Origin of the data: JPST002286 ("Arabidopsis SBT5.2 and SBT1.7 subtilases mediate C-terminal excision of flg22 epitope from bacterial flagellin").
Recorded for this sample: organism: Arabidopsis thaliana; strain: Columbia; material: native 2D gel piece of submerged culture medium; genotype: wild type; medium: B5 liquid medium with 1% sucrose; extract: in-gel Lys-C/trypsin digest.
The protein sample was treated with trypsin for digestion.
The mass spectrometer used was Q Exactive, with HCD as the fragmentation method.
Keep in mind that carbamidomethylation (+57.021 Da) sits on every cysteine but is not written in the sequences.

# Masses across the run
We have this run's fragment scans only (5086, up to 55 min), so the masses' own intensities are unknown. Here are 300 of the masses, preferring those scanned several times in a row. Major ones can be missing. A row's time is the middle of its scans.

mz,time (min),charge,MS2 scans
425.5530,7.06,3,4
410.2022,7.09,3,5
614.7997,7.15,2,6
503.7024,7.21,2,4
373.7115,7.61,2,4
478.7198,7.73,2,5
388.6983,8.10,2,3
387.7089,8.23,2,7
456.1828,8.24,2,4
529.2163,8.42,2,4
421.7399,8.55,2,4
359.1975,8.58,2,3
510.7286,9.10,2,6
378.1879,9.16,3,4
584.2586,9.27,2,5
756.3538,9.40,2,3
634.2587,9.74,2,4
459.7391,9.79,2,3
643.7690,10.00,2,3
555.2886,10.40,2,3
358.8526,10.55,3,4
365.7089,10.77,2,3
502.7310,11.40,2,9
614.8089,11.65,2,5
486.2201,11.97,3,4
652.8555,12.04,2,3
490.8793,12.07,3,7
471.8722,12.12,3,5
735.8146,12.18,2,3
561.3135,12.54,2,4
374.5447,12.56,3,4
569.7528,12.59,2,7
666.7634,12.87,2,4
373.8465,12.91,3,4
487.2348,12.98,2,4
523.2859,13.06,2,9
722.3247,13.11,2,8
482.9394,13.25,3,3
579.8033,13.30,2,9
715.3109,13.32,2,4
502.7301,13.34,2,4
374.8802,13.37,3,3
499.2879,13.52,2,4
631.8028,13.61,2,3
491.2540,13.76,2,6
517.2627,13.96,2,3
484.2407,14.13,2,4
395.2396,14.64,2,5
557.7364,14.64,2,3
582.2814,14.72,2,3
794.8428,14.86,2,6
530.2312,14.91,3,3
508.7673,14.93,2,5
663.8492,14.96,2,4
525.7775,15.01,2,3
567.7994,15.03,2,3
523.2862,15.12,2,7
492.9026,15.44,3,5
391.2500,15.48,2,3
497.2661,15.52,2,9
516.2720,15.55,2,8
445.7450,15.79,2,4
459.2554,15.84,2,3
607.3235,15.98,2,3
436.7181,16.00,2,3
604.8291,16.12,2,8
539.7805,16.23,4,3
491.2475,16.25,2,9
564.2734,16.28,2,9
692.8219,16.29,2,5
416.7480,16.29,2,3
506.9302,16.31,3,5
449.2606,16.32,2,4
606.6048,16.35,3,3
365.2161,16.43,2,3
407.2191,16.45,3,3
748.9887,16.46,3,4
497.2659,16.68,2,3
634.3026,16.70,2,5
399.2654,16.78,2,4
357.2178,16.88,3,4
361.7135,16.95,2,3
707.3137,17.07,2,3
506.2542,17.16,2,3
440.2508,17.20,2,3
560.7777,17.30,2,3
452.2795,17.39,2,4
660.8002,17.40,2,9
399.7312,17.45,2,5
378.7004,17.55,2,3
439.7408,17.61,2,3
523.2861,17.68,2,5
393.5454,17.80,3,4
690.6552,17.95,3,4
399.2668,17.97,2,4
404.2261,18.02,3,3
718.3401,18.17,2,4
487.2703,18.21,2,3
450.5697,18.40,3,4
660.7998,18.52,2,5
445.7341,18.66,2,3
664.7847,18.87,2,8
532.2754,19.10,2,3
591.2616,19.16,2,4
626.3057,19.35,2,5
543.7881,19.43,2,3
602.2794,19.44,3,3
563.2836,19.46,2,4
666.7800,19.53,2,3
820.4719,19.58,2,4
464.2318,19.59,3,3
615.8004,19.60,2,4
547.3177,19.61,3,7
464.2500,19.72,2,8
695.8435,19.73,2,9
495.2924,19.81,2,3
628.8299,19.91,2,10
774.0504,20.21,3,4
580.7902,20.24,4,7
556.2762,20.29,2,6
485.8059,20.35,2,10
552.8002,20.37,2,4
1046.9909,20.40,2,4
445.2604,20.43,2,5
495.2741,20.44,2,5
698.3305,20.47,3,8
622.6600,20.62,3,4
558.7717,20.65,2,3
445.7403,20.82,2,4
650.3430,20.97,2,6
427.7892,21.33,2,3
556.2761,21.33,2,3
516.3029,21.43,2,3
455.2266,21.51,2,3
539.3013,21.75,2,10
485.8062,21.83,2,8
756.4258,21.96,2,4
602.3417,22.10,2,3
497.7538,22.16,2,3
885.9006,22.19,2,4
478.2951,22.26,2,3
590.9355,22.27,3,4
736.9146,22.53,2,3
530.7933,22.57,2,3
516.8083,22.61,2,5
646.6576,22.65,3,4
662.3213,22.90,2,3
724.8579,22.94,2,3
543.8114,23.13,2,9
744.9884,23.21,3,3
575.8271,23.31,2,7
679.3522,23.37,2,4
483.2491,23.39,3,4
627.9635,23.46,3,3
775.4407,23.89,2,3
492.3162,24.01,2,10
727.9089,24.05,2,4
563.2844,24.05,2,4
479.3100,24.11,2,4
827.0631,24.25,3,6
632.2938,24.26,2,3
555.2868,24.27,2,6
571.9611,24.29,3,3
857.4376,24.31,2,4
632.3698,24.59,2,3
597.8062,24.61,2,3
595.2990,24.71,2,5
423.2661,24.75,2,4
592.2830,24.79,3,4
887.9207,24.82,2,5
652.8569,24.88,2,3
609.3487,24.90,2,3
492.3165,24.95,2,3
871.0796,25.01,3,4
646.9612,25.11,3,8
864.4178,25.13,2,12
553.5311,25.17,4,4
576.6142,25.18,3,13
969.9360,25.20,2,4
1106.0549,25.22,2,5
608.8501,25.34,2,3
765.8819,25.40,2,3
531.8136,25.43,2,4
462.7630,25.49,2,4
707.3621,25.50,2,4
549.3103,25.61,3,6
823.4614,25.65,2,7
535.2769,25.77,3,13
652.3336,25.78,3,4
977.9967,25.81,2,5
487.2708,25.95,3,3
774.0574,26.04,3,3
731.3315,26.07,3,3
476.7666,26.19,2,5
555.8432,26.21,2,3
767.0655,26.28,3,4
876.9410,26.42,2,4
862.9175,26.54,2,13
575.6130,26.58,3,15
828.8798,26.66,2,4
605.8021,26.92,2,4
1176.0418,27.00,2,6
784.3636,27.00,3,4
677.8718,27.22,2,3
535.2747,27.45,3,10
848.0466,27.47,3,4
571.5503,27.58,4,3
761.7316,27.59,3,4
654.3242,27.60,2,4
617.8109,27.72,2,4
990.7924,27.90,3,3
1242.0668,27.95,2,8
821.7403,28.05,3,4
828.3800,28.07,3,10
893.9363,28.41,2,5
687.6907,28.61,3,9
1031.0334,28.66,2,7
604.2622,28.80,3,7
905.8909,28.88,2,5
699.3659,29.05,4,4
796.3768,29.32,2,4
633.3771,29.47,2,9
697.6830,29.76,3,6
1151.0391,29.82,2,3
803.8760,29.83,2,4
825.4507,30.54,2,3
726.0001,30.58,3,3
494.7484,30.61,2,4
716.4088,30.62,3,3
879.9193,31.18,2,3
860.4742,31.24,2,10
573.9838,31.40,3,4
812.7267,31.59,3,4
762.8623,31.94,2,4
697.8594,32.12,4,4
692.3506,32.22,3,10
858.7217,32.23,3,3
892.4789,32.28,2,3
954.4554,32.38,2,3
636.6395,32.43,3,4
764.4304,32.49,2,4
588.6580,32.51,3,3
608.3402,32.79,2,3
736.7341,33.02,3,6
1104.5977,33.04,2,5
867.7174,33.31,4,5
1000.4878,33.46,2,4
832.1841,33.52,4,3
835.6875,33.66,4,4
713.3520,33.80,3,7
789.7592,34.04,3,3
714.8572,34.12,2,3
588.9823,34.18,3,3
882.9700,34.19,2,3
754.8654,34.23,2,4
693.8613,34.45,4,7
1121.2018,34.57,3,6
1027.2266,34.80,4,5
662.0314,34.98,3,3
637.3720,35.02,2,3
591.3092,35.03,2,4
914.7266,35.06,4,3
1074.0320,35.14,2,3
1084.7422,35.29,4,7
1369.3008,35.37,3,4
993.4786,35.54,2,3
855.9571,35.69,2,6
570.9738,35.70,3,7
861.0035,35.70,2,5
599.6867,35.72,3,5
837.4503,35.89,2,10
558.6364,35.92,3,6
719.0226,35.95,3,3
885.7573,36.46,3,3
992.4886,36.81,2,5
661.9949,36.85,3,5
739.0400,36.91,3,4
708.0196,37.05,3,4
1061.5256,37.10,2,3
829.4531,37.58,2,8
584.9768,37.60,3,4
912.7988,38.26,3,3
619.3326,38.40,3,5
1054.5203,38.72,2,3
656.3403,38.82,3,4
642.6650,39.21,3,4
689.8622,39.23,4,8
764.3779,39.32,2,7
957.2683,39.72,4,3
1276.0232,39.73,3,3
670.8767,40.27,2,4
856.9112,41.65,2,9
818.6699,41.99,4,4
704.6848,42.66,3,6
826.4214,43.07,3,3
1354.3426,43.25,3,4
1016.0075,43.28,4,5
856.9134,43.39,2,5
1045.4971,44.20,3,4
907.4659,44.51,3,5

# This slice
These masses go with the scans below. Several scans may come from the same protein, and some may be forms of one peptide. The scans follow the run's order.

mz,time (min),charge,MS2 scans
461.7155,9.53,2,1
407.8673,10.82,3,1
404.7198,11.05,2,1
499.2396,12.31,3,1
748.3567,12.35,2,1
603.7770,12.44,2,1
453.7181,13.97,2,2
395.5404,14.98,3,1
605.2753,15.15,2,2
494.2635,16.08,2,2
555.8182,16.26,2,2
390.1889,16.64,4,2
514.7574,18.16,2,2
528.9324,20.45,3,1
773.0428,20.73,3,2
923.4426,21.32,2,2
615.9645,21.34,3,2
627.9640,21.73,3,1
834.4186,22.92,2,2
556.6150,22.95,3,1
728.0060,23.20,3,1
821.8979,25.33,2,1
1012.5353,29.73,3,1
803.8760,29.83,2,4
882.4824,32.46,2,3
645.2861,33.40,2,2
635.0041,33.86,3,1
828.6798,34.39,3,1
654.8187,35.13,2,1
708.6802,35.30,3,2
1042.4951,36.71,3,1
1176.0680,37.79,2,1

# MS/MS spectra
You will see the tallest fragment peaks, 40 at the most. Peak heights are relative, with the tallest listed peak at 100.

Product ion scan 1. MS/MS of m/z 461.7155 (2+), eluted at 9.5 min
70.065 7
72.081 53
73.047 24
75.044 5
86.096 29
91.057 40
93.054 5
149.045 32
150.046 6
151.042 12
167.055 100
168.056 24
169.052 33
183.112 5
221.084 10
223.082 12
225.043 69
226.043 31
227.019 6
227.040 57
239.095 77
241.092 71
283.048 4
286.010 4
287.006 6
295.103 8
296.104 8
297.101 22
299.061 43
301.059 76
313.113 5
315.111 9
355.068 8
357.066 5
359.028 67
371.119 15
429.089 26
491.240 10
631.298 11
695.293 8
Best candidate: GAVGM[Oxidation]AGMGR
Assignment confidence: 55%
Other contenders: anything else (prob. 45%)
From: hypothetical protein (AT9943_LOCUS201, A0A7G2DQB0, Arabidopsis thaliana), if the peptide is right
Peak identities:
72.081: imm V
491.240: y_5
631.298: y_7-64
695.293: y_7

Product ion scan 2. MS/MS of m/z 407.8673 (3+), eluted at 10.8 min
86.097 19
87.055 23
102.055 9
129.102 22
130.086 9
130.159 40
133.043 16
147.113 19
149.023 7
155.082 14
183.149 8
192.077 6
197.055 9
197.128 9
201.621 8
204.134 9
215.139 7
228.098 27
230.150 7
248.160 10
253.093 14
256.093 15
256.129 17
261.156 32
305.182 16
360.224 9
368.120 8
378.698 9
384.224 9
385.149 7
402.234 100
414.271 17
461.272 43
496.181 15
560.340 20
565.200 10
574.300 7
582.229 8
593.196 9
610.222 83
Best candidate: DHDQNPLPGTK
Assignment confidence: 99%
Other contenders: nothing close
From: Probable inactive purple acid phosphatase 2 (PAP2, Q9LMG7, Arabidopsis thaliana)
Peak identities:
86.097: imm L/I
87.055: imm N
129.102: y_1-18
130.086: y_1-17
147.113: y_1
155.082: PG internal
201.621: y_4^2
230.150: y_2-18
248.160: y_2
253.093: b_2
256.129: PGT internal
305.182: y_3
368.120: b_3
384.224: y_4-18
402.234: y_4
496.181: b_4
582.229: a_5
593.196: b_5-17
610.222: b_5

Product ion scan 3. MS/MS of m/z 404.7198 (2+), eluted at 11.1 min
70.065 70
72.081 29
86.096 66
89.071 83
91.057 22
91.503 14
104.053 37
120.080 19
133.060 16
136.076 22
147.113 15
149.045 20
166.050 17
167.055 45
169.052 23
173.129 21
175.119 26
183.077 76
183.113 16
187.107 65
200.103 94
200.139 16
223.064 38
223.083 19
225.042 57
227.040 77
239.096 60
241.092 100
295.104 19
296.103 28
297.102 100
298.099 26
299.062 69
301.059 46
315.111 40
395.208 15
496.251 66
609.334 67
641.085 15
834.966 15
Best candidate: QALYTGR
Assignment confidence: 85%
Other contenders: anything else (prob. 15%)
From: ABC transporter B family member 19-like (LOC142182111, A0AC58URP7, Nicotiana tabacum)
Peak identities:
86.096: imm L/I
136.076: imm Y
175.119: y_1
183.077: b_2-17
200.103: b_2
496.251: y_4
609.334: y_5

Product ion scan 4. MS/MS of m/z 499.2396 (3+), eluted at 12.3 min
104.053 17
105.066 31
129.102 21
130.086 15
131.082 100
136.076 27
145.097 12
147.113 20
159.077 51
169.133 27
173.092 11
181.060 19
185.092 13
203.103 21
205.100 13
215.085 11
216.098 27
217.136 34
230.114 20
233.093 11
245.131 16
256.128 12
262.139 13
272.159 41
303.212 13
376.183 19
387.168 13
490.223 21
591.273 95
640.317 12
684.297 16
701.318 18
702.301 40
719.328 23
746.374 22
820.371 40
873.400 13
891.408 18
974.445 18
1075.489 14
Best candidate: SAIMTTATQTNNDK
Assignment confidence: 99%
Other contenders: nothing close
From: CO(2)-response secreted protease (CRSP, Q9LNU1, Arabidopsis thaliana)
Peak identities:
104.053: imm M
129.102: y_1-18
130.086: y_1-17
131.082: a_2
145.097: TA-28 internal
147.113: y_1
159.077: b_2
173.092: TA internal
185.092: TT-18 internal
203.103: TT internal
205.100: MT-28 internal
215.085: MT-18 internal
216.098: TN internal
217.136: IM-28 internal
230.114: TQ internal
233.093: MT internal
245.131: IM internal
262.139: y_2
272.159: b_3
376.183: y_3
490.223: y_4
591.273: y_5
701.318: y_6-18
702.301: y_6-17
719.328: y_6
820.371: y_7
873.400: y_8-18
891.408: y_8
974.445: y_9-18
1075.489: y_10-18

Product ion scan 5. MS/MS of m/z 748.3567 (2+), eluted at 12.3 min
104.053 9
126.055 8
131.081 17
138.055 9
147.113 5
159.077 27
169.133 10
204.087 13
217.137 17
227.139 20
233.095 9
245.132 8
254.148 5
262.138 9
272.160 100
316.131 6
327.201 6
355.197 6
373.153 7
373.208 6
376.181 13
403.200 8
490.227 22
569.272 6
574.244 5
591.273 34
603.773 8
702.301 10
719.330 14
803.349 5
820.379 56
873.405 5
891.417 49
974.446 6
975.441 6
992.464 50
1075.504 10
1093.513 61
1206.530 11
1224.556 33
Same neutral mass as scan 4, in a different charge state and at about the same time. Shared peaks include that scan's y_1, y_2, y_3, y_4, y_5, y_6, y_7 and y_8.
Best candidate: SAIMTTATQTNNDK
Assignment confidence: 99%
Other contenders: nothing close
From: CO(2)-response secreted protease (CRSP, Q9LNU1, Arabidopsis thaliana)
Peak identities:
104.053: imm M
131.081: a_2
147.113: y_1
159.077: b_2
217.137: IM-28 internal
233.095: MT internal
245.132: IM internal
254.148: b_3-18
262.138: y_2
272.160: b_3
376.181: y_3
403.200: b_4
490.227: y_4
574.244: y_5-17
591.273: y_5
603.773: y_11-18^2
702.301: y_6-17
719.330: y_6
803.349: y_7-17
820.379: y_7
873.405: y_8-18
891.417: y_8
974.446: y_9-18
975.441: y_9-17
992.464: y_9
1075.504: y_10-18
1093.513: y_10
1224.556: y_11

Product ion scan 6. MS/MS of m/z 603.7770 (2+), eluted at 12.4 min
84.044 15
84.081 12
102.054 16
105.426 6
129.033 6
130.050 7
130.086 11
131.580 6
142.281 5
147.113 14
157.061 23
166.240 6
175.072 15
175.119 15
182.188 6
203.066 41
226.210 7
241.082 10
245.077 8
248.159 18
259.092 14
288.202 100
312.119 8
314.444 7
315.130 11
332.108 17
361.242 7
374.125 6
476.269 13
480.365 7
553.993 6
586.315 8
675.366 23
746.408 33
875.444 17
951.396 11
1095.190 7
Best candidate: SDEEAAQDLTK
Assignment confidence: 99%
Other contenders: nothing close
From: Serine carboxypeptidase-like 51 (SCPL51, Q67Y83, Arabidopsis thaliana)
Peak identities:
84.044: imm E-18
84.081: imm K-17
102.054: imm E
130.086: y_1-17
147.113: y_1
175.072: a_2
203.066: b_2
241.082: EE-18 internal
245.077: DE internal
248.159: y_2
259.092: EE internal
315.130: AQD internal
332.108: b_3
361.242: y_3
476.269: y_4
586.315: y_5-18
675.366: y_6
746.408: y_7
875.444: y_8

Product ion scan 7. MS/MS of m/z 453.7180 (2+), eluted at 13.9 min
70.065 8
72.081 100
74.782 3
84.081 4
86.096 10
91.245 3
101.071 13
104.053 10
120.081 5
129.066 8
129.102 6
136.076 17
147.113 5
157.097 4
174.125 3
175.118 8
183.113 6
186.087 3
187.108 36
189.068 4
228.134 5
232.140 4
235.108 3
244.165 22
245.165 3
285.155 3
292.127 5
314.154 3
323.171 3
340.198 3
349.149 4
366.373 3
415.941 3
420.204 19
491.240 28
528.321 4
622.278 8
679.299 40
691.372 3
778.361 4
Best candidate: GAVGMAGMGR
Assignment confidence: 99%
Other contenders: nothing close
From: hypothetical protein (AT9943_LOCUS201, A0A7G2DQB0, Arabidopsis thaliana)
Peak identities:
72.081: imm V
101.071: a_2
104.053: imm M
129.066: b_2
129.102: VG-28 internal
157.097: VG internal
175.118: y_1
189.068: GM internal
228.134: b_3
232.140: y_2
285.155: b_4
420.204: y_4
491.240: y_5
622.278: y_6
679.299: y_7
778.361: y_8

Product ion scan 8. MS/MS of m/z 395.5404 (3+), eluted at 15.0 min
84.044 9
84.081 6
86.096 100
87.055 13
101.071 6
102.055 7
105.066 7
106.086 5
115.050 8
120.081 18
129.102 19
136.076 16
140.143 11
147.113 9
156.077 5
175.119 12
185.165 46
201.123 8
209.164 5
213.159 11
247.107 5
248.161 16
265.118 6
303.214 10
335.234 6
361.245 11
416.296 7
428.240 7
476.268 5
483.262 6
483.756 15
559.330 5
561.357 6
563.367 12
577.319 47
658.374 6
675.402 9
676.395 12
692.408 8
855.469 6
Best candidate: GGSQYEFIKR
Assignment confidence: 99%
Other contenders: nothing close
From: Probable inactive purple acid phosphatase 2 (PAP2, Q9LMG7, Arabidopsis thaliana)
Peak identities:
84.044: imm E-18
84.081: imm K-17
86.096: imm L/I
87.055: a_2
101.071: imm Q
102.055: imm E
115.050: b_2
120.081: imm F
136.076: imm Y
175.119: y_1
303.214: y_2
416.296: y_3
428.240: y_6^2
483.262: y_7-18^2
483.756: y_7-17^2
563.367: y_4
692.408: y_5
855.469: y_6

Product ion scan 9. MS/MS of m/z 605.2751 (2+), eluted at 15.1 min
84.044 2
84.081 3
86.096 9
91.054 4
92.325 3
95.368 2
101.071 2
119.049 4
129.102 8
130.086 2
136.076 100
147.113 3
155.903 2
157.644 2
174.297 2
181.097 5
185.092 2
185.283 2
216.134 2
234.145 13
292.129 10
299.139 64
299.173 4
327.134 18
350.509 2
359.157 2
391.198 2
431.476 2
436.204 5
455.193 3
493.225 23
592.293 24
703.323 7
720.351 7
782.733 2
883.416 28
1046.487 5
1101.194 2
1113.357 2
Best candidate: YYYQVGSDSK
Assignment confidence: 99%
Other contenders: nothing close
From: Probable inactive purple acid phosphatase 2 (PAP2, Q9LMG7, Arabidopsis thaliana)
Peak identities:
84.044: imm Q-17
84.081: imm K-17
101.071: imm Q
129.102: y_1-18
130.086: y_1-17
136.076: imm Y
147.113: y_1
216.134: y_2-18
234.145: y_2
292.129: YQ internal
299.139: a_2
327.134: b_2
359.157: VGSD internal
391.198: YQV internal
436.204: y_4
455.193: YYQ internal
493.225: y_5
592.293: y_6
703.323: y_7-17
720.351: y_7
883.416: y_8
1046.487: y_9

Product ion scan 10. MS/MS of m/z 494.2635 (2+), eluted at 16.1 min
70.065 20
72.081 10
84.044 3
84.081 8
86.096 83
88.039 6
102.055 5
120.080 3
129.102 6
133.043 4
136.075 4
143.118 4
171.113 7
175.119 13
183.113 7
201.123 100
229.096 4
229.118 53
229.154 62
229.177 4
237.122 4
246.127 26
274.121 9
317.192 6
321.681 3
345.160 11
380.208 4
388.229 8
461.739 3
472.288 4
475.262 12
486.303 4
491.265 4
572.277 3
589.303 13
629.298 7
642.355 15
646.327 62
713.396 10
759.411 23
Best candidate: DLLGNSAAAR
Assignment confidence: 99%
Other contenders: nothing close
From: Probable inactive purple acid phosphatase 2 (PAP2, Q9LMG7, Arabidopsis thaliana)
Peak identities:
86.096: imm L/I
88.039: a_1
143.118: LG-28 internal
171.113: LG internal
175.119: y_1
201.123: a_2
229.118: b_2
317.192: y_3
380.208: y_8^2
388.229: y_4
475.262: y_5
572.277: y_6-17
589.303: y_6
629.298: y_7-17
646.327: y_7
759.411: y_8

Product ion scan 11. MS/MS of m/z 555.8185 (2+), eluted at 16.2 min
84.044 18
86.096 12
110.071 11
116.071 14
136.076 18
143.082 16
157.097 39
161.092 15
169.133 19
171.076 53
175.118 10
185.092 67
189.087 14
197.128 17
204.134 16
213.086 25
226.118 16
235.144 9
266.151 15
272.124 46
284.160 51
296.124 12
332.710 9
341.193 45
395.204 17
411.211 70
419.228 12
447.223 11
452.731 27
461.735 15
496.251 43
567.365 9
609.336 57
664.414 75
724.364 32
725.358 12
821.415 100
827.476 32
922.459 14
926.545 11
Best candidate: SPVYPLIHGK
Assignment confidence: 99%
Other contenders: nothing close
From: CO(2)-response secreted protease (CRSP, Q9LNU1, Arabidopsis thaliana)
Peak identities:
86.096: imm L/I
110.071: imm H
136.076: imm Y
157.097: a_2
185.092: b_2
204.134: y_2
266.151: b_3-18
284.160: b_3
332.710: y_6^2
341.193: y_3
419.228: a_4
447.223: b_4
567.365: y_5
664.414: y_6
827.476: y_7
926.545: y_8

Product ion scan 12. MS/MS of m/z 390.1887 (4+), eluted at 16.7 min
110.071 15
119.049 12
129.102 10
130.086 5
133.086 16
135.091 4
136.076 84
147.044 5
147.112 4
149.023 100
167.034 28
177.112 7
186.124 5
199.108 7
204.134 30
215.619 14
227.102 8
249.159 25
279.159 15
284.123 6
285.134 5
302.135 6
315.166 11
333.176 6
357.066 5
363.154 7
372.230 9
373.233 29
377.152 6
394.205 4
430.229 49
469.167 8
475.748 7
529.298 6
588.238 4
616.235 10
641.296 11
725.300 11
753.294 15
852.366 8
Best candidate: YIDSEHFHVPEGK
Assignment confidence: 99%
Other contenders: nothing close
From: hypothetical protein (AT9943_LOCUS19102, A0A7G2FEH7, Arabidopsis thaliana)
Peak identities:
110.071: imm H
129.102: y_1-18
130.086: y_1-17
136.076: imm Y
147.112: y_1
186.124: y_2-18
199.108: PE-28 internal
204.134: y_2
215.619: y_4^2
227.102: PE internal
249.159: a_2
284.123: PEG internal
285.134: HF internal
315.166: y_3-18
333.176: y_3
430.229: y_4
469.167: DSEH internal
475.748: y_8^2
529.298: y_5
641.296: y_11^2

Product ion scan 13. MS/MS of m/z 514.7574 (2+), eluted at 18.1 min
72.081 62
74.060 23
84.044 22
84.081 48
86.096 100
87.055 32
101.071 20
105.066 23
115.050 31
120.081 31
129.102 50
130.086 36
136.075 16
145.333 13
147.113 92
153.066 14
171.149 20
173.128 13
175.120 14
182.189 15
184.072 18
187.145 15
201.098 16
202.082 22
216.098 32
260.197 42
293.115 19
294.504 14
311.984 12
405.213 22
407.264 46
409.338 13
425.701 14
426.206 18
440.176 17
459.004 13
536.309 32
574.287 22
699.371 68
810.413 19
Relative to scan 8, this peptide measures about 156.10 Da lighter. The peaks in common include scan 8's b_2. Shifted by that mass: scan 8's y_2 to 147.113 (y_1 here), y_3 to 260.197 (y_2 here), y_4 to 407.264 (y_3 here), y_5 to 536.309 (y_4 here), y_6 to 699.371 (y_5 here).
Best candidate: GGSQYEFIK
Assignment confidence: 99%
Other contenders: nothing close
From: Probable inactive purple acid phosphatase 2 (PAP2, Q9LMG7, Arabidopsis thaliana)
Peak identities:
84.044: imm E-18
84.081: imm K-17
86.096: imm L/I
87.055: a_2
101.071: imm Q
115.050: b_2
120.081: imm F
129.102: y_1-18
130.086: y_1-17
136.075: imm Y
147.113: y_1
184.072: b_3-18
202.082: b_3
216.098: SQ internal
260.197: y_2
293.115: YE internal
405.213: y_6-18^2
407.264: y_3
536.309: y_4
699.371: y_5

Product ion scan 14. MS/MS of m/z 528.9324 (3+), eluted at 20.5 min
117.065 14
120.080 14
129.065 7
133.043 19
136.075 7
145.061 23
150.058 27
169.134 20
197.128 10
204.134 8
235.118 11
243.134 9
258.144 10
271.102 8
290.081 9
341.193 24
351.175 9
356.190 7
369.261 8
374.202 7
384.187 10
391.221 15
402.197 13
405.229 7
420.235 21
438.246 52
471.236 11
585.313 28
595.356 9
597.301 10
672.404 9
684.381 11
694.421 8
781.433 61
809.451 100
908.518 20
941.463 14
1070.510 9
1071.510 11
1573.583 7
Best candidate: SGSGLIECPVFPHGK
Assignment confidence: 99%
Other contenders: nothing close
From: Ribonuclease 1 (RNS1, P42813, Arabidopsis thaliana)
Peak identities:
117.065: a_2
120.080: imm F
133.043: imm C(cam)
145.061: b_2
169.134: PV-28 internal
197.128: PV internal
204.134: y_2
235.118: PH internal
243.134: IE internal
258.144: SGL internal
271.102: b_4-18
290.081: EC internal
341.193: y_3
374.202: a_5
384.187: b_5-18
391.221: y_7^2
402.197: b_5
420.235: y_4-18
438.246: y_4
471.236: y_8^2
585.313: y_5
684.381: y_6
781.433: y_7
941.463: y_8
1070.510: y_9
1071.510: y_9 M+1

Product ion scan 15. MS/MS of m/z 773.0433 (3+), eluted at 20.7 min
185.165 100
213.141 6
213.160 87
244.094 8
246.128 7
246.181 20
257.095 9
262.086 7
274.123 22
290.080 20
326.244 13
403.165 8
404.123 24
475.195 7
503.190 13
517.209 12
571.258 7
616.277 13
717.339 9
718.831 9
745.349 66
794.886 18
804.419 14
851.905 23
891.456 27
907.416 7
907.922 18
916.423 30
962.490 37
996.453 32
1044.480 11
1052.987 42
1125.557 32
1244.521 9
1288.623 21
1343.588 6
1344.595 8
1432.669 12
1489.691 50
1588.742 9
Best candidate: IVLCENVGGSYYASSARDEVK
Assignment confidence: 99%
Other contenders: nothing close
From: CO(2)-response secreted protease (CRSP, Q9LNU1, Arabidopsis thaliana)
Peak identities:
185.165: a_2
213.160: b_2
244.094: EN internal
246.128: LC-28 internal
246.181: y_2
262.086: CE-28 internal
274.123: LC internal
290.080: CE internal
326.244: b_3
403.165: LCE internal
404.123: CEN internal
503.190: CENV internal
517.209: LCEN internal
745.349: y_14^2
794.886: y_15^2
804.419: y_7
851.905: y_16^2
891.456: y_8
907.416: y_17-18^2
907.922: y_17-17^2
916.423: y_17^2
962.490: y_9
996.453: y_18^2
1044.480: y_19-17^2
1052.987: y_19^2
1125.557: y_10
1288.623: y_11
1432.669: y_13
1489.691: y_14
1588.742: y_15

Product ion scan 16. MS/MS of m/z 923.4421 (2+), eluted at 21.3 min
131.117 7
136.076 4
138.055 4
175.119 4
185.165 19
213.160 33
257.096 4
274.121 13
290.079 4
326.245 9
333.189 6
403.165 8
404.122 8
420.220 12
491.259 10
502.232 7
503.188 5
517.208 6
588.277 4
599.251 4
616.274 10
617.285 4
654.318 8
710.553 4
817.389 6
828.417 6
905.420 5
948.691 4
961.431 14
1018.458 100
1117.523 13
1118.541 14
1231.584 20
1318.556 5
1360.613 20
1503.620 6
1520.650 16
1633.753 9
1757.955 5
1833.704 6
Compared with scan 15, this peptide measures about 471.24 Da lighter. Shared peaks include that scan's b_2 and b_3. Shifted by that mass: that scan's y_7 to 333.189 (y_3 here), y_8 to 420.220 (y_4 here), y_9 to 491.259 (y_5 here), y_10 to 654.318 (y_6 here), y_11 to 817.389 (y_7 here).
Best candidate: IVLCENVGGSYYASSAR
Assignment confidence: 99%
Other contenders: nothing close
From: CO(2)-response secreted protease (CRSP, Q9LNU1, Arabidopsis thaliana)
Peak identities:
136.076: imm Y
175.119: y_1
185.165: a_2
213.160: b_2
274.121: LC internal
290.079: CE internal
326.245: b_3
333.189: y_3
403.165: LCE internal
404.122: CEN internal
420.220: y_4
491.259: y_5
502.232: VLCE internal
503.188: CENV internal
517.208: LCEN internal
654.318: y_6
817.389: y_7
828.417: b_7
961.431: y_9
1018.458: y_10
1117.523: y_11
1231.584: y_12
1360.613: y_13
1503.620: y_14-17
1520.650: y_14
1633.753: y_15

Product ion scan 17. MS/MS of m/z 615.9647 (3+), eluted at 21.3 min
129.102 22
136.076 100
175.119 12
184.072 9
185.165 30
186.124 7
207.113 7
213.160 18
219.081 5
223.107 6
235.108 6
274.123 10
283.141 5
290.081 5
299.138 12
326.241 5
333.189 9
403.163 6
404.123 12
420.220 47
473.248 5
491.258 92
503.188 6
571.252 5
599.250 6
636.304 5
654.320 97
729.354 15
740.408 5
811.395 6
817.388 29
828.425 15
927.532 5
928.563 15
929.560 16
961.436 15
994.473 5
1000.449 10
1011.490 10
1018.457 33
The same neutral mass as scan 16, in a different charge state and at about the same time. The peaks in common include scan 16's y_1, y_3, y_4, y_5, y_6, y_7, y_9 and y_10.
Best candidate: IVLCENVGGSYYASSAR
Assignment confidence: 99%
Other contenders: nothing close
From: CO(2)-response secreted protease (CRSP, Q9LNU1, Arabidopsis thaliana)
Peak identities:
136.076: imm Y
175.119: y_1
185.165: a_2
207.113: YA-28 internal
213.160: b_2
235.108: YA internal
274.123: LC internal
290.081: CE internal
326.241: b_3
333.189: y_3
403.163: LCE internal
404.123: CEN internal
420.220: y_4
473.248: y_5-18
491.258: y_5
503.188: CENV internal
636.304: y_6-18
654.320: y_6
729.354: b_6
811.395: b_7-17
817.388: y_7
828.425: b_7
961.436: y_9
1000.449: y_10-18
1011.490: b_10-18
1018.457: y_10

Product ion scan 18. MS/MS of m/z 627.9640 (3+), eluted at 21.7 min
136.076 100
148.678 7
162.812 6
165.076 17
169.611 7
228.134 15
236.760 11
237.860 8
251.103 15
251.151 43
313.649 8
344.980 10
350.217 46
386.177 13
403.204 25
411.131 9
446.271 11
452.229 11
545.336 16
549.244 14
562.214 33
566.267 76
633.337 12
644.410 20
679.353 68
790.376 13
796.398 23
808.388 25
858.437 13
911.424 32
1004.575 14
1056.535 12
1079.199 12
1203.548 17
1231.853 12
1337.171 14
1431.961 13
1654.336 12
Best candidate: IHVPEGYDYELYNRN
Assignment confidence: 99%
Other contenders: nothing close
From: UDP-arabinopyranose mutase 2 (RGP2, Q9LFW1, Arabidopsis thaliana)
Peak identities:
136.076: imm Y
251.151: b_2
350.217: b_3
386.177: y_3-17
403.204: y_3
549.244: y_4-17
562.214: PEGYD internal
566.267: y_4
633.337: b_6
679.353: y_5
790.376: y_6-18
796.398: b_7
808.388: y_6
911.424: b_8
1203.548: b_10

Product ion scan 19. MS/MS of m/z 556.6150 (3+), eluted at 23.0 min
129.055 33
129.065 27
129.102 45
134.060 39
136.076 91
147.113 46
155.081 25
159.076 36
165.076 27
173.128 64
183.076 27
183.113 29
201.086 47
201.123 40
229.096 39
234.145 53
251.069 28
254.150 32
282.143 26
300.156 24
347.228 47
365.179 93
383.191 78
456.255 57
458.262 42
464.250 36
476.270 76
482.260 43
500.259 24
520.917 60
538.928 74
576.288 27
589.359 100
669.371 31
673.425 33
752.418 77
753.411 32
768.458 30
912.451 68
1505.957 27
Best candidate: EAVTVQQCYIELSK
Assignment confidence: 99%
Other contenders: nothing close
From: UDP-arabinopyranose mutase 2 (RGP2, Q9LFW1, Arabidopsis thaliana)
Peak identities:
129.102: y_1-18
136.076: imm Y
147.113: y_1
173.128: VT-28 internal
183.076: b_2-18
183.113: VT-18 internal
201.086: b_2
201.123: VT internal
234.145: y_2
282.143: b_3-18
300.156: b_3
347.228: y_3
383.191: b_4-18
458.262: y_4-18
476.270: y_4
482.260: b_5-18
589.359: y_5
752.418: y_6
912.451: y_7

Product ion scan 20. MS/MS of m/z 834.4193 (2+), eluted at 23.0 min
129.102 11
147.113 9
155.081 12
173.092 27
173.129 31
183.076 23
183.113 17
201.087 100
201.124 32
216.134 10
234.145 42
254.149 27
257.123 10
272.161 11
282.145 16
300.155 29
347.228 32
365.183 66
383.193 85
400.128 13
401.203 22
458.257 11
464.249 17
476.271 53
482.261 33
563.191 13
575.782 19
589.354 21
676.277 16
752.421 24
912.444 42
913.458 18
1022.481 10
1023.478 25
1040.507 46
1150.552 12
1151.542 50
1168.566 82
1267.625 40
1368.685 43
Same neutral mass as scan 19, in a different charge state and at about the same time. Shared peaks include scan 19's b_3, y_1, y_2, y_3, y_4, y_5, y_6 and y_7.
Best candidate: EAVTVQQCYIELSK
Assignment confidence: 99%
Other contenders: nothing close
From: UDP-arabinopyranose mutase 2 (RGP2, Q9LFW1, Arabidopsis thaliana)
Peak identities:
129.102: y_1-18
147.113: y_1
173.092: a_2
173.129: VT-28 internal
183.076: b_2-18
183.113: VT-18 internal
201.087: b_2
201.124: VT internal
216.134: y_2-18
234.145: y_2
257.123: QQ internal
272.161: a_3
282.145: b_3-18
300.155: b_3
347.228: y_3
383.193: b_4-18
401.203: b_4
458.257: y_4-18
476.271: y_4
482.261: b_5-18
575.782: y_9-18^2
589.354: y_5
752.421: y_6
912.444: y_7
1023.478: y_8-17
1040.507: y_8
1150.552: y_9-18
1151.542: y_9-17
1168.566: y_9
1267.625: y_10
1368.685: y_11

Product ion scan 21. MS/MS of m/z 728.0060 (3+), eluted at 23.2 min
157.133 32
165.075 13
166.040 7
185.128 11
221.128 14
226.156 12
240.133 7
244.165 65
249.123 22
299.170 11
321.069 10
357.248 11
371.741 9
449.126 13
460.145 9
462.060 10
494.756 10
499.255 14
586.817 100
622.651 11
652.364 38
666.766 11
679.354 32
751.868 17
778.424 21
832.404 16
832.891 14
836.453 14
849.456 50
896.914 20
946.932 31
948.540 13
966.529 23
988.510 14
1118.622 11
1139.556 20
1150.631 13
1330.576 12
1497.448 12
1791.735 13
Best candidate: not identified

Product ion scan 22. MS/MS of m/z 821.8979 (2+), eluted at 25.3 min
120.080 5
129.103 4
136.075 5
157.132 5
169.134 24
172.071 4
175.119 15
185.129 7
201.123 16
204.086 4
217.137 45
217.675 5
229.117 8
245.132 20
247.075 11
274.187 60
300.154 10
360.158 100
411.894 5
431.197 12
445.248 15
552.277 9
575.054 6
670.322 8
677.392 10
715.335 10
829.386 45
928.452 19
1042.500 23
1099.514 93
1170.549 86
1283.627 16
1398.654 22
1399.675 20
Best candidate: IMDIAGNVNYYDVR
Assignment confidence: 99%
Other contenders: nothing close
From: Serine carboxypeptidase-like 48 (SCPL48, Q56WF8, Arabidopsis thaliana)
Peak identities:
136.075: imm Y
157.132: IA-28 internal
172.071: GN internal
175.119: y_1
185.129: IA internal
201.123: DI-28 internal
217.137: a_2
229.117: DI internal
245.132: b_2
247.075: MD internal
274.187: y_2
300.154: DIA internal
360.158: b_3
431.197: MDIA internal
552.277: y_4
715.335: b_7
829.386: y_6
928.452: b_9
1042.500: y_8
1099.514: y_9
1170.549: y_10
1283.627: y_11
1398.654: y_12

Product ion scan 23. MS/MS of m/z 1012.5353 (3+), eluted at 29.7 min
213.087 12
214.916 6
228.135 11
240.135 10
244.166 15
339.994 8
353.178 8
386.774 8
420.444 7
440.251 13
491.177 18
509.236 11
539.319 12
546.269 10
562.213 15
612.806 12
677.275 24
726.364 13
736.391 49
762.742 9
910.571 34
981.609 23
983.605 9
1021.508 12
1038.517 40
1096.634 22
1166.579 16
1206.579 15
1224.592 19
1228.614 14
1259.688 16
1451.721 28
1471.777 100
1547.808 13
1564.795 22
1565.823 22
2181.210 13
Best candidate: EGVSTAVSHGLWLNIPDYDAPTQLVKPK
Assignment confidence: 90%
Other contenders: nothing close
From: UDP-arabinopyranose mutase 2 (RGP2, Q9LFW1, Arabidopsis thaliana) (or a close relative)
Peak identities:
213.087: PD internal
228.135: LN internal
244.166: y_2
440.251: PTQL internal
491.177: PDYD internal
539.319: PTQLV internal
562.213: PDYDA internal
612.806: b_12^2
726.364: b_14^2
736.391: y_13^2
910.571: y_8
981.609: y_9
1038.517: b_11
1096.634: y_10
1206.579: b_12-18
1224.592: b_12
1259.688: y_11
1451.721: b_14
1471.777: y_13
1564.795: b_15

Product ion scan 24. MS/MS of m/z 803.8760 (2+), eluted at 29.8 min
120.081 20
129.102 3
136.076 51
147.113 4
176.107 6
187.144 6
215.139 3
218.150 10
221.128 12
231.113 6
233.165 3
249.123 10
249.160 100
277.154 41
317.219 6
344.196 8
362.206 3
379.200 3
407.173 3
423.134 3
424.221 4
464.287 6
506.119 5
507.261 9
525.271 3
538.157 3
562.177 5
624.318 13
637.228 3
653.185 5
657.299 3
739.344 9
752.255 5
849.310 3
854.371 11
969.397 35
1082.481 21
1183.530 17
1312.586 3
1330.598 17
Best candidate: YIFTIDDDCFVAK
Assignment confidence: 99%
Other contenders: nothing close
From: UDP-arabinopyranose mutase 2 (RGP2, Q9LFW1, Arabidopsis thaliana) (or a close relative)
Peak identities:
120.081: imm F
129.102: y_1-18
136.076: imm Y
147.113: y_1
187.144: TI-28 internal
215.139: TI internal
218.150: y_2
221.128: FT-28 internal
231.113: FT-18 internal
249.123: FT internal
249.160: a_2
277.154: b_2
317.219: y_3
344.196: IFT-18 internal
362.206: IFT internal
407.173: CFV internal
423.134: DCF internal
424.221: b_3
464.287: y_4
506.119: DDDC internal
507.261: b_4-18
525.271: b_4
538.157: DDCF internal
624.318: y_5
739.344: y_6
854.371: y_7
969.397: y_8
1082.481: y_9
1183.530: y_10
1312.586: y_11-18
1330.598: y_11

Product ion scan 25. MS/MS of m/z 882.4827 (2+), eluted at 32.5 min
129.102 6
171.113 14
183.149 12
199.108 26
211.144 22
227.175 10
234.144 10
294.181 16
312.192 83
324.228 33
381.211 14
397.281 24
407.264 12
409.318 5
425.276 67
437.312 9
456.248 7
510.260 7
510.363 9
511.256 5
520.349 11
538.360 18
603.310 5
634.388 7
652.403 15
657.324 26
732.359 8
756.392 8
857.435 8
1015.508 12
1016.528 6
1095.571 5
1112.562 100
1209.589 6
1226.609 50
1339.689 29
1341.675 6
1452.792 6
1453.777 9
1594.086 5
Best candidate: TPLLINPGTTVFEFSK
Assignment confidence: 99%
Other contenders: nothing close
From: hypothetical protein (AT9943_LOCUS201, A0A7G2DQB0, Arabidopsis thaliana)
Peak identities:
129.102: y_1-18
171.113: a_2
183.149: PL-28 internal
199.108: b_2
211.144: PL internal
227.175: LL internal
234.144: y_2
294.181: b_3-18
312.192: b_3
324.228: PLL internal
381.211: y_3
397.281: a_4
407.264: b_4-18
425.276: b_4
437.312: PLLI internal
456.248: PGTTV internal
510.260: y_4
510.363: a_5
520.349: b_5-18
538.360: b_5
603.310: PGTTVF internal
634.388: b_6-18
652.403: b_6
657.324: y_5
756.392: y_6
857.435: y_7
1015.508: y_9
1112.562: y_10
1209.589: y_11-17
1226.609: y_11
1339.689: y_12

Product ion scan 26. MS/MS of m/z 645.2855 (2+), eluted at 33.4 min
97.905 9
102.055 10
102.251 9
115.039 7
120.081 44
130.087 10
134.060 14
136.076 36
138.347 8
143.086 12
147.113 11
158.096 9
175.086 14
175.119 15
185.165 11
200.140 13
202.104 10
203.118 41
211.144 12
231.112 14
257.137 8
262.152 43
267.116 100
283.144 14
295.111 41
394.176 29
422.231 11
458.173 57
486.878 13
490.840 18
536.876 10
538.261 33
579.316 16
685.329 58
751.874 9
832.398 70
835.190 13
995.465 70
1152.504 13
Best candidate: M[Oxidation]FYFFFESR
Assignment confidence: 99%
Other contenders: nothing close
From: Serine carboxypeptidase-like 48 (SCPL48, Q56WF8, Arabidopsis thaliana) (or a close relative)
Peak identities:
102.055: imm E
120.081: imm F
136.076: imm Y
175.119: y_1
231.112: b_2-64
262.152: y_2
267.116: a_2
295.111: b_2
394.176: b_3-64
458.173: b_3
538.261: y_4
685.329: y_5
832.398: y_6
995.465: y_7

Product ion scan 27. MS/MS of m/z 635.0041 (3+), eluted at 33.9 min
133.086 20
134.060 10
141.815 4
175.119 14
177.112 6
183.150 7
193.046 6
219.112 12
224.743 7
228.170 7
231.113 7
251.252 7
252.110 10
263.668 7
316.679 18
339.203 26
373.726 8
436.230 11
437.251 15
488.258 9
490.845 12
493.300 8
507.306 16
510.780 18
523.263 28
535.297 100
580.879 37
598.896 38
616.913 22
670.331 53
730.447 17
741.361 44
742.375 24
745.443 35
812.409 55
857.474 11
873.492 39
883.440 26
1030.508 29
Best candidate: HNIGLPLQFAAAFSFNR
Assignment confidence: 99%
Other contenders: nothing close
From: hypothetical protein (AT9943_LOCUS201, A0A7G2DQB0, Arabidopsis thaliana)
Peak identities:
175.119: y_1
219.112: FA internal
252.110: b_2
316.679: b_6^2
339.203: PLQ internal
436.230: y_3
437.251: b_8^2
507.306: a_5
510.780: b_9^2
523.263: y_4
535.297: b_5
670.331: y_5
741.361: y_6
745.443: b_7
812.409: y_7
873.492: b_8
883.440: y_8
1030.508: y_9

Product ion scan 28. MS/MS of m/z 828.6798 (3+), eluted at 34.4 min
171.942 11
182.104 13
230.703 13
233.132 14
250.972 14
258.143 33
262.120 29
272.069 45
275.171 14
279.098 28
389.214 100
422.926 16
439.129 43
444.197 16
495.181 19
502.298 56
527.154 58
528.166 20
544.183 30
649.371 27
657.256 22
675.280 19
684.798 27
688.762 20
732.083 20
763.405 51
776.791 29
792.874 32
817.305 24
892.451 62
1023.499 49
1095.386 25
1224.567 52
Best candidate: QCEGSLCYDFSNMENFLNQK
Assignment confidence: 90%
Other contenders: nothing close
From: Serine carboxypeptidase-like 48 (SCPL48, Q56WF8, Arabidopsis thaliana)
Peak identities:
258.143: y_2-17
262.120: NF internal
272.069: b_2-17
275.171: y_2
279.098: YD internal
389.214: y_3
439.129: CYD internal
502.298: y_4
544.183: b_5-18
649.371: y_5
675.280: b_6
763.405: y_6
892.451: y_7
1023.499: y_8
1095.386: b_9-18
1224.567: y_10

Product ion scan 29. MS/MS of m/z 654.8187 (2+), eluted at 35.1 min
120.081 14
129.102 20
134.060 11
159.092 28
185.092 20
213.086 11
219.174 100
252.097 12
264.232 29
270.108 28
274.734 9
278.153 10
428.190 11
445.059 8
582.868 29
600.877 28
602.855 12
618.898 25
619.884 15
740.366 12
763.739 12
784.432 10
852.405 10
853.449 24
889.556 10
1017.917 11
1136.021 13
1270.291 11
Best candidate: DPGWIFDTVMK
Assignment confidence: 99%
Other contenders: nothing close
From: Probable inactive purple acid phosphatase 2 (PAP2, Q9LMG7, Arabidopsis thaliana)
Peak identities:
120.081: imm F
129.102: y_1-18
159.092: imm W
185.092: a_2
213.086: b_2
252.097: b_3-18
270.108: b_3
278.153: y_2
740.366: y_6
853.449: y_7

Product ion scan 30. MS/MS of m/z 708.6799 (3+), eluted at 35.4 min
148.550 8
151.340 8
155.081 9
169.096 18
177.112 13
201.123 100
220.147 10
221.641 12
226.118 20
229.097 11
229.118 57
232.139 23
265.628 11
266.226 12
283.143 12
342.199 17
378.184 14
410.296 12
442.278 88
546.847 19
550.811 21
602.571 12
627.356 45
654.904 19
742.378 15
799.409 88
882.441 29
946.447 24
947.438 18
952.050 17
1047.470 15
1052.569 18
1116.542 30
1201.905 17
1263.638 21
Best candidate: DLIGPAMYFGLM[Oxidation]GDGQPIGR
Assignment confidence: 98%
Other contenders: nothing close
From: UDP-arabinopyranose mutase 2 (RGP2, Q9LFW1, Arabidopsis thaliana)
Peak identities:
155.081: GP internal
169.096: PA internal
201.123: a_2
221.641: y_4^2
226.118: QP internal
229.118: b_2
232.139: y_2
342.199: b_3
442.278: y_4
627.356: y_6
742.378: y_7
799.409: y_8
882.441: y_9-64
946.447: y_9
1116.542: y_11
1263.638: y_12

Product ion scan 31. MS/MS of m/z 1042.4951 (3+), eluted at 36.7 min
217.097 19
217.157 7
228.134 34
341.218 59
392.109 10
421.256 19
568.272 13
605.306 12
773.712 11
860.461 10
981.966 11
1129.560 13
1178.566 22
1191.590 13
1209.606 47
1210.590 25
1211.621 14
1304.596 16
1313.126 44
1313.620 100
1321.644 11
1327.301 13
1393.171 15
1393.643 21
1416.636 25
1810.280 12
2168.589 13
Best candidate: NLLCPSSPFFFNTLYDPYREGADFVR
Assignment confidence: 60%
Other contenders: anything else (prob. 40%)
From: UDP-arabinopyranose mutase 2 (RGP2, Q9LFW1, Arabidopsis thaliana), if the peptide is right
Peak identities:
228.134: b_2
341.218: b_3
421.256: y_3
605.306: y_10^2
981.966: y_16^2
1191.590: y_10-18
1209.606: y_10
1304.596: y_22-17^2
1313.126: y_22^2
1313.620: y_22^2 M+1

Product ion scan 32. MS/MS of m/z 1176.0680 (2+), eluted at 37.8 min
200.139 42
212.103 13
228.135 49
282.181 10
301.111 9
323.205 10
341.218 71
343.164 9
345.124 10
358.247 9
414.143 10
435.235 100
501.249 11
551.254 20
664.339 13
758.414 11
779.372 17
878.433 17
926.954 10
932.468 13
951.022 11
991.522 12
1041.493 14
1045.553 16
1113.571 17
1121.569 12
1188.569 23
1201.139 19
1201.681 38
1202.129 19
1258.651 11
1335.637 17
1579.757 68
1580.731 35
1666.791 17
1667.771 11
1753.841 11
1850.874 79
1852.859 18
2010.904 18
Best candidate: NLLCPSSPFFFNTLYDPYR
Assignment confidence: 90%
Other contenders: nothing close
From: UDP-arabinopyranose mutase 2 (RGP2, Q9LFW1, Arabidopsis thaliana)
Peak identities:
200.139: a_2
228.135: b_2
323.205: b_3-18
341.218: b_3
345.124: CPS internal
435.235: y_3
501.249: b_4
1041.493: y_8
1188.569: y_9
1335.637: y_10
1579.757: y_12
1666.791: y_13
1850.874: y_15
2010.904: y_16

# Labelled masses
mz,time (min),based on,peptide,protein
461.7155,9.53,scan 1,GAVGM[Oxidation]AGMGR (uncertain),"hypothetical protein (A0A7G2DQB0), if the peptide is right"
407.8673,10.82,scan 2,DHDQNPLPGTK,PAP2
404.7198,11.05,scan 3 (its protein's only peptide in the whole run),QALYTGR,ABC transporter B family member 19-like (A0AC58URP7) (rests on one peptide)
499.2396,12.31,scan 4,SAIMTTATQTNNDK,CRSP
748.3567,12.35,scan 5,SAIMTTATQTNNDK,CRSP
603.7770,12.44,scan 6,SDEEAAQDLTK,SCPL51
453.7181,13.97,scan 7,GAVGMAGMGR,hypothetical protein (A0A7G2DQB0)
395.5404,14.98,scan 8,GGSQYEFIKR,PAP2
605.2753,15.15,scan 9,YYYQVGSDSK,PAP2
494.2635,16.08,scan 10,DLLGNSAAAR,PAP2
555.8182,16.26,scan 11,SPVYPLIHGK,CRSP
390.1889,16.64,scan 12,YIDSEHFHVPEGK,hypothetical protein (A0A7G2FEH7)
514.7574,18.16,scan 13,GGSQYEFIK,PAP2
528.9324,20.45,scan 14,SGSGLIECPVFPHGK,RNS1
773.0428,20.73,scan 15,IVLCENVGGSYYASSARDEVK,CRSP
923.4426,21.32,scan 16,IVLCENVGGSYYASSAR,CRSP
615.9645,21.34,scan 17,IVLCENVGGSYYASSAR,CRSP
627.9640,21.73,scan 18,IHVPEGYDYELYNRN,RGP2
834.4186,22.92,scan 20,EAVTVQQCYIELSK,RGP2
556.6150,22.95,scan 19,EAVTVQQCYIELSK,RGP2
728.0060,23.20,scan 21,unlabelled,-
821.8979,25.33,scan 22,IMDIAGNVNYYDVR,SCPL48
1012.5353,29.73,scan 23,EGVSTAVSHGLWLNIPDYDAPTQLVKPK,RGP2 (or a close relative)
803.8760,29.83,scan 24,YIFTIDDDCFVAK,RGP2 (or a close relative)
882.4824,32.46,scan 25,TPLLINPGTTVFEFSK,hypothetical protein (A0A7G2DQB0)
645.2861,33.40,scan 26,M[Oxidation]FYFFFESR,SCPL48 (or a close relative)
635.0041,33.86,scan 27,HNIGLPLQFAAAFSFNR,hypothetical protein (A0A7G2DQB0)
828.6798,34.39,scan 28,QCEGSLCYDFSNMENFLNQK,SCPL48
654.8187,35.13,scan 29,DPGWIFDTVMK,PAP2
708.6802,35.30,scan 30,DLIGPAMYFGLM[Oxidation]GDGQPIGR,RGP2
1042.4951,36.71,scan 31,NLLCPSSPFFFNTLYDPYREGADFVR (uncertain),"RGP2, if the peptide is right"
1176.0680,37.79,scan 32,NLLCPSSPFFFNTLYDPYR,RGP2

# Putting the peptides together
- Scans 2, 8, 9, 10, 13 and 29: 6 peptides of Probable inactive purple acid phosphatase 2 (PAP2, Q9LMG7, Arabidopsis thaliana). These scans cover residues 117-127, 180-189, 211-221, 229-238 and 417-426 of its 656 residues.
- Scans 4, 5, 11, 15, 16 and 17: 4 peptides of CO(2)-response secreted protease (CRSP, Q9LNU1, Arabidopsis thaliana). These scans cover residues 367-376, 405-425 and 573-586 of its 769 residues.
- Scans 7, 25 and 27: 3 peptides of hypothetical protein (AT9943_LOCUS201, A0A7G2DQB0, Arabidopsis thaliana). These scans cover residues 173-199 and 233-248 of its 434 residues. Scan 1 may belong here too.
- Scans 18, 19, 20, 23, 24, 30 and 32: 6 peptides of UDP-arabinopyranose mutase 2 (RGP2, Q9LFW1, Arabidopsis thaliana). These scans cover residues 59-73, 105-117, 133-151, 166-193, 224-243 and 308-321 of its 360 residues. 2 of the peptides could also come from a close relative. Scan 31 may belong here too.
- Scans 22, 26 and 28: 3 peptides of Serine carboxypeptidase-like 48 (SCPL48, Q56WF8, Arabidopsis thaliana). These scans cover residues 116-124, 333-346 and 348-367 of its 510 residues. 1 of the peptides could also come from a close relative.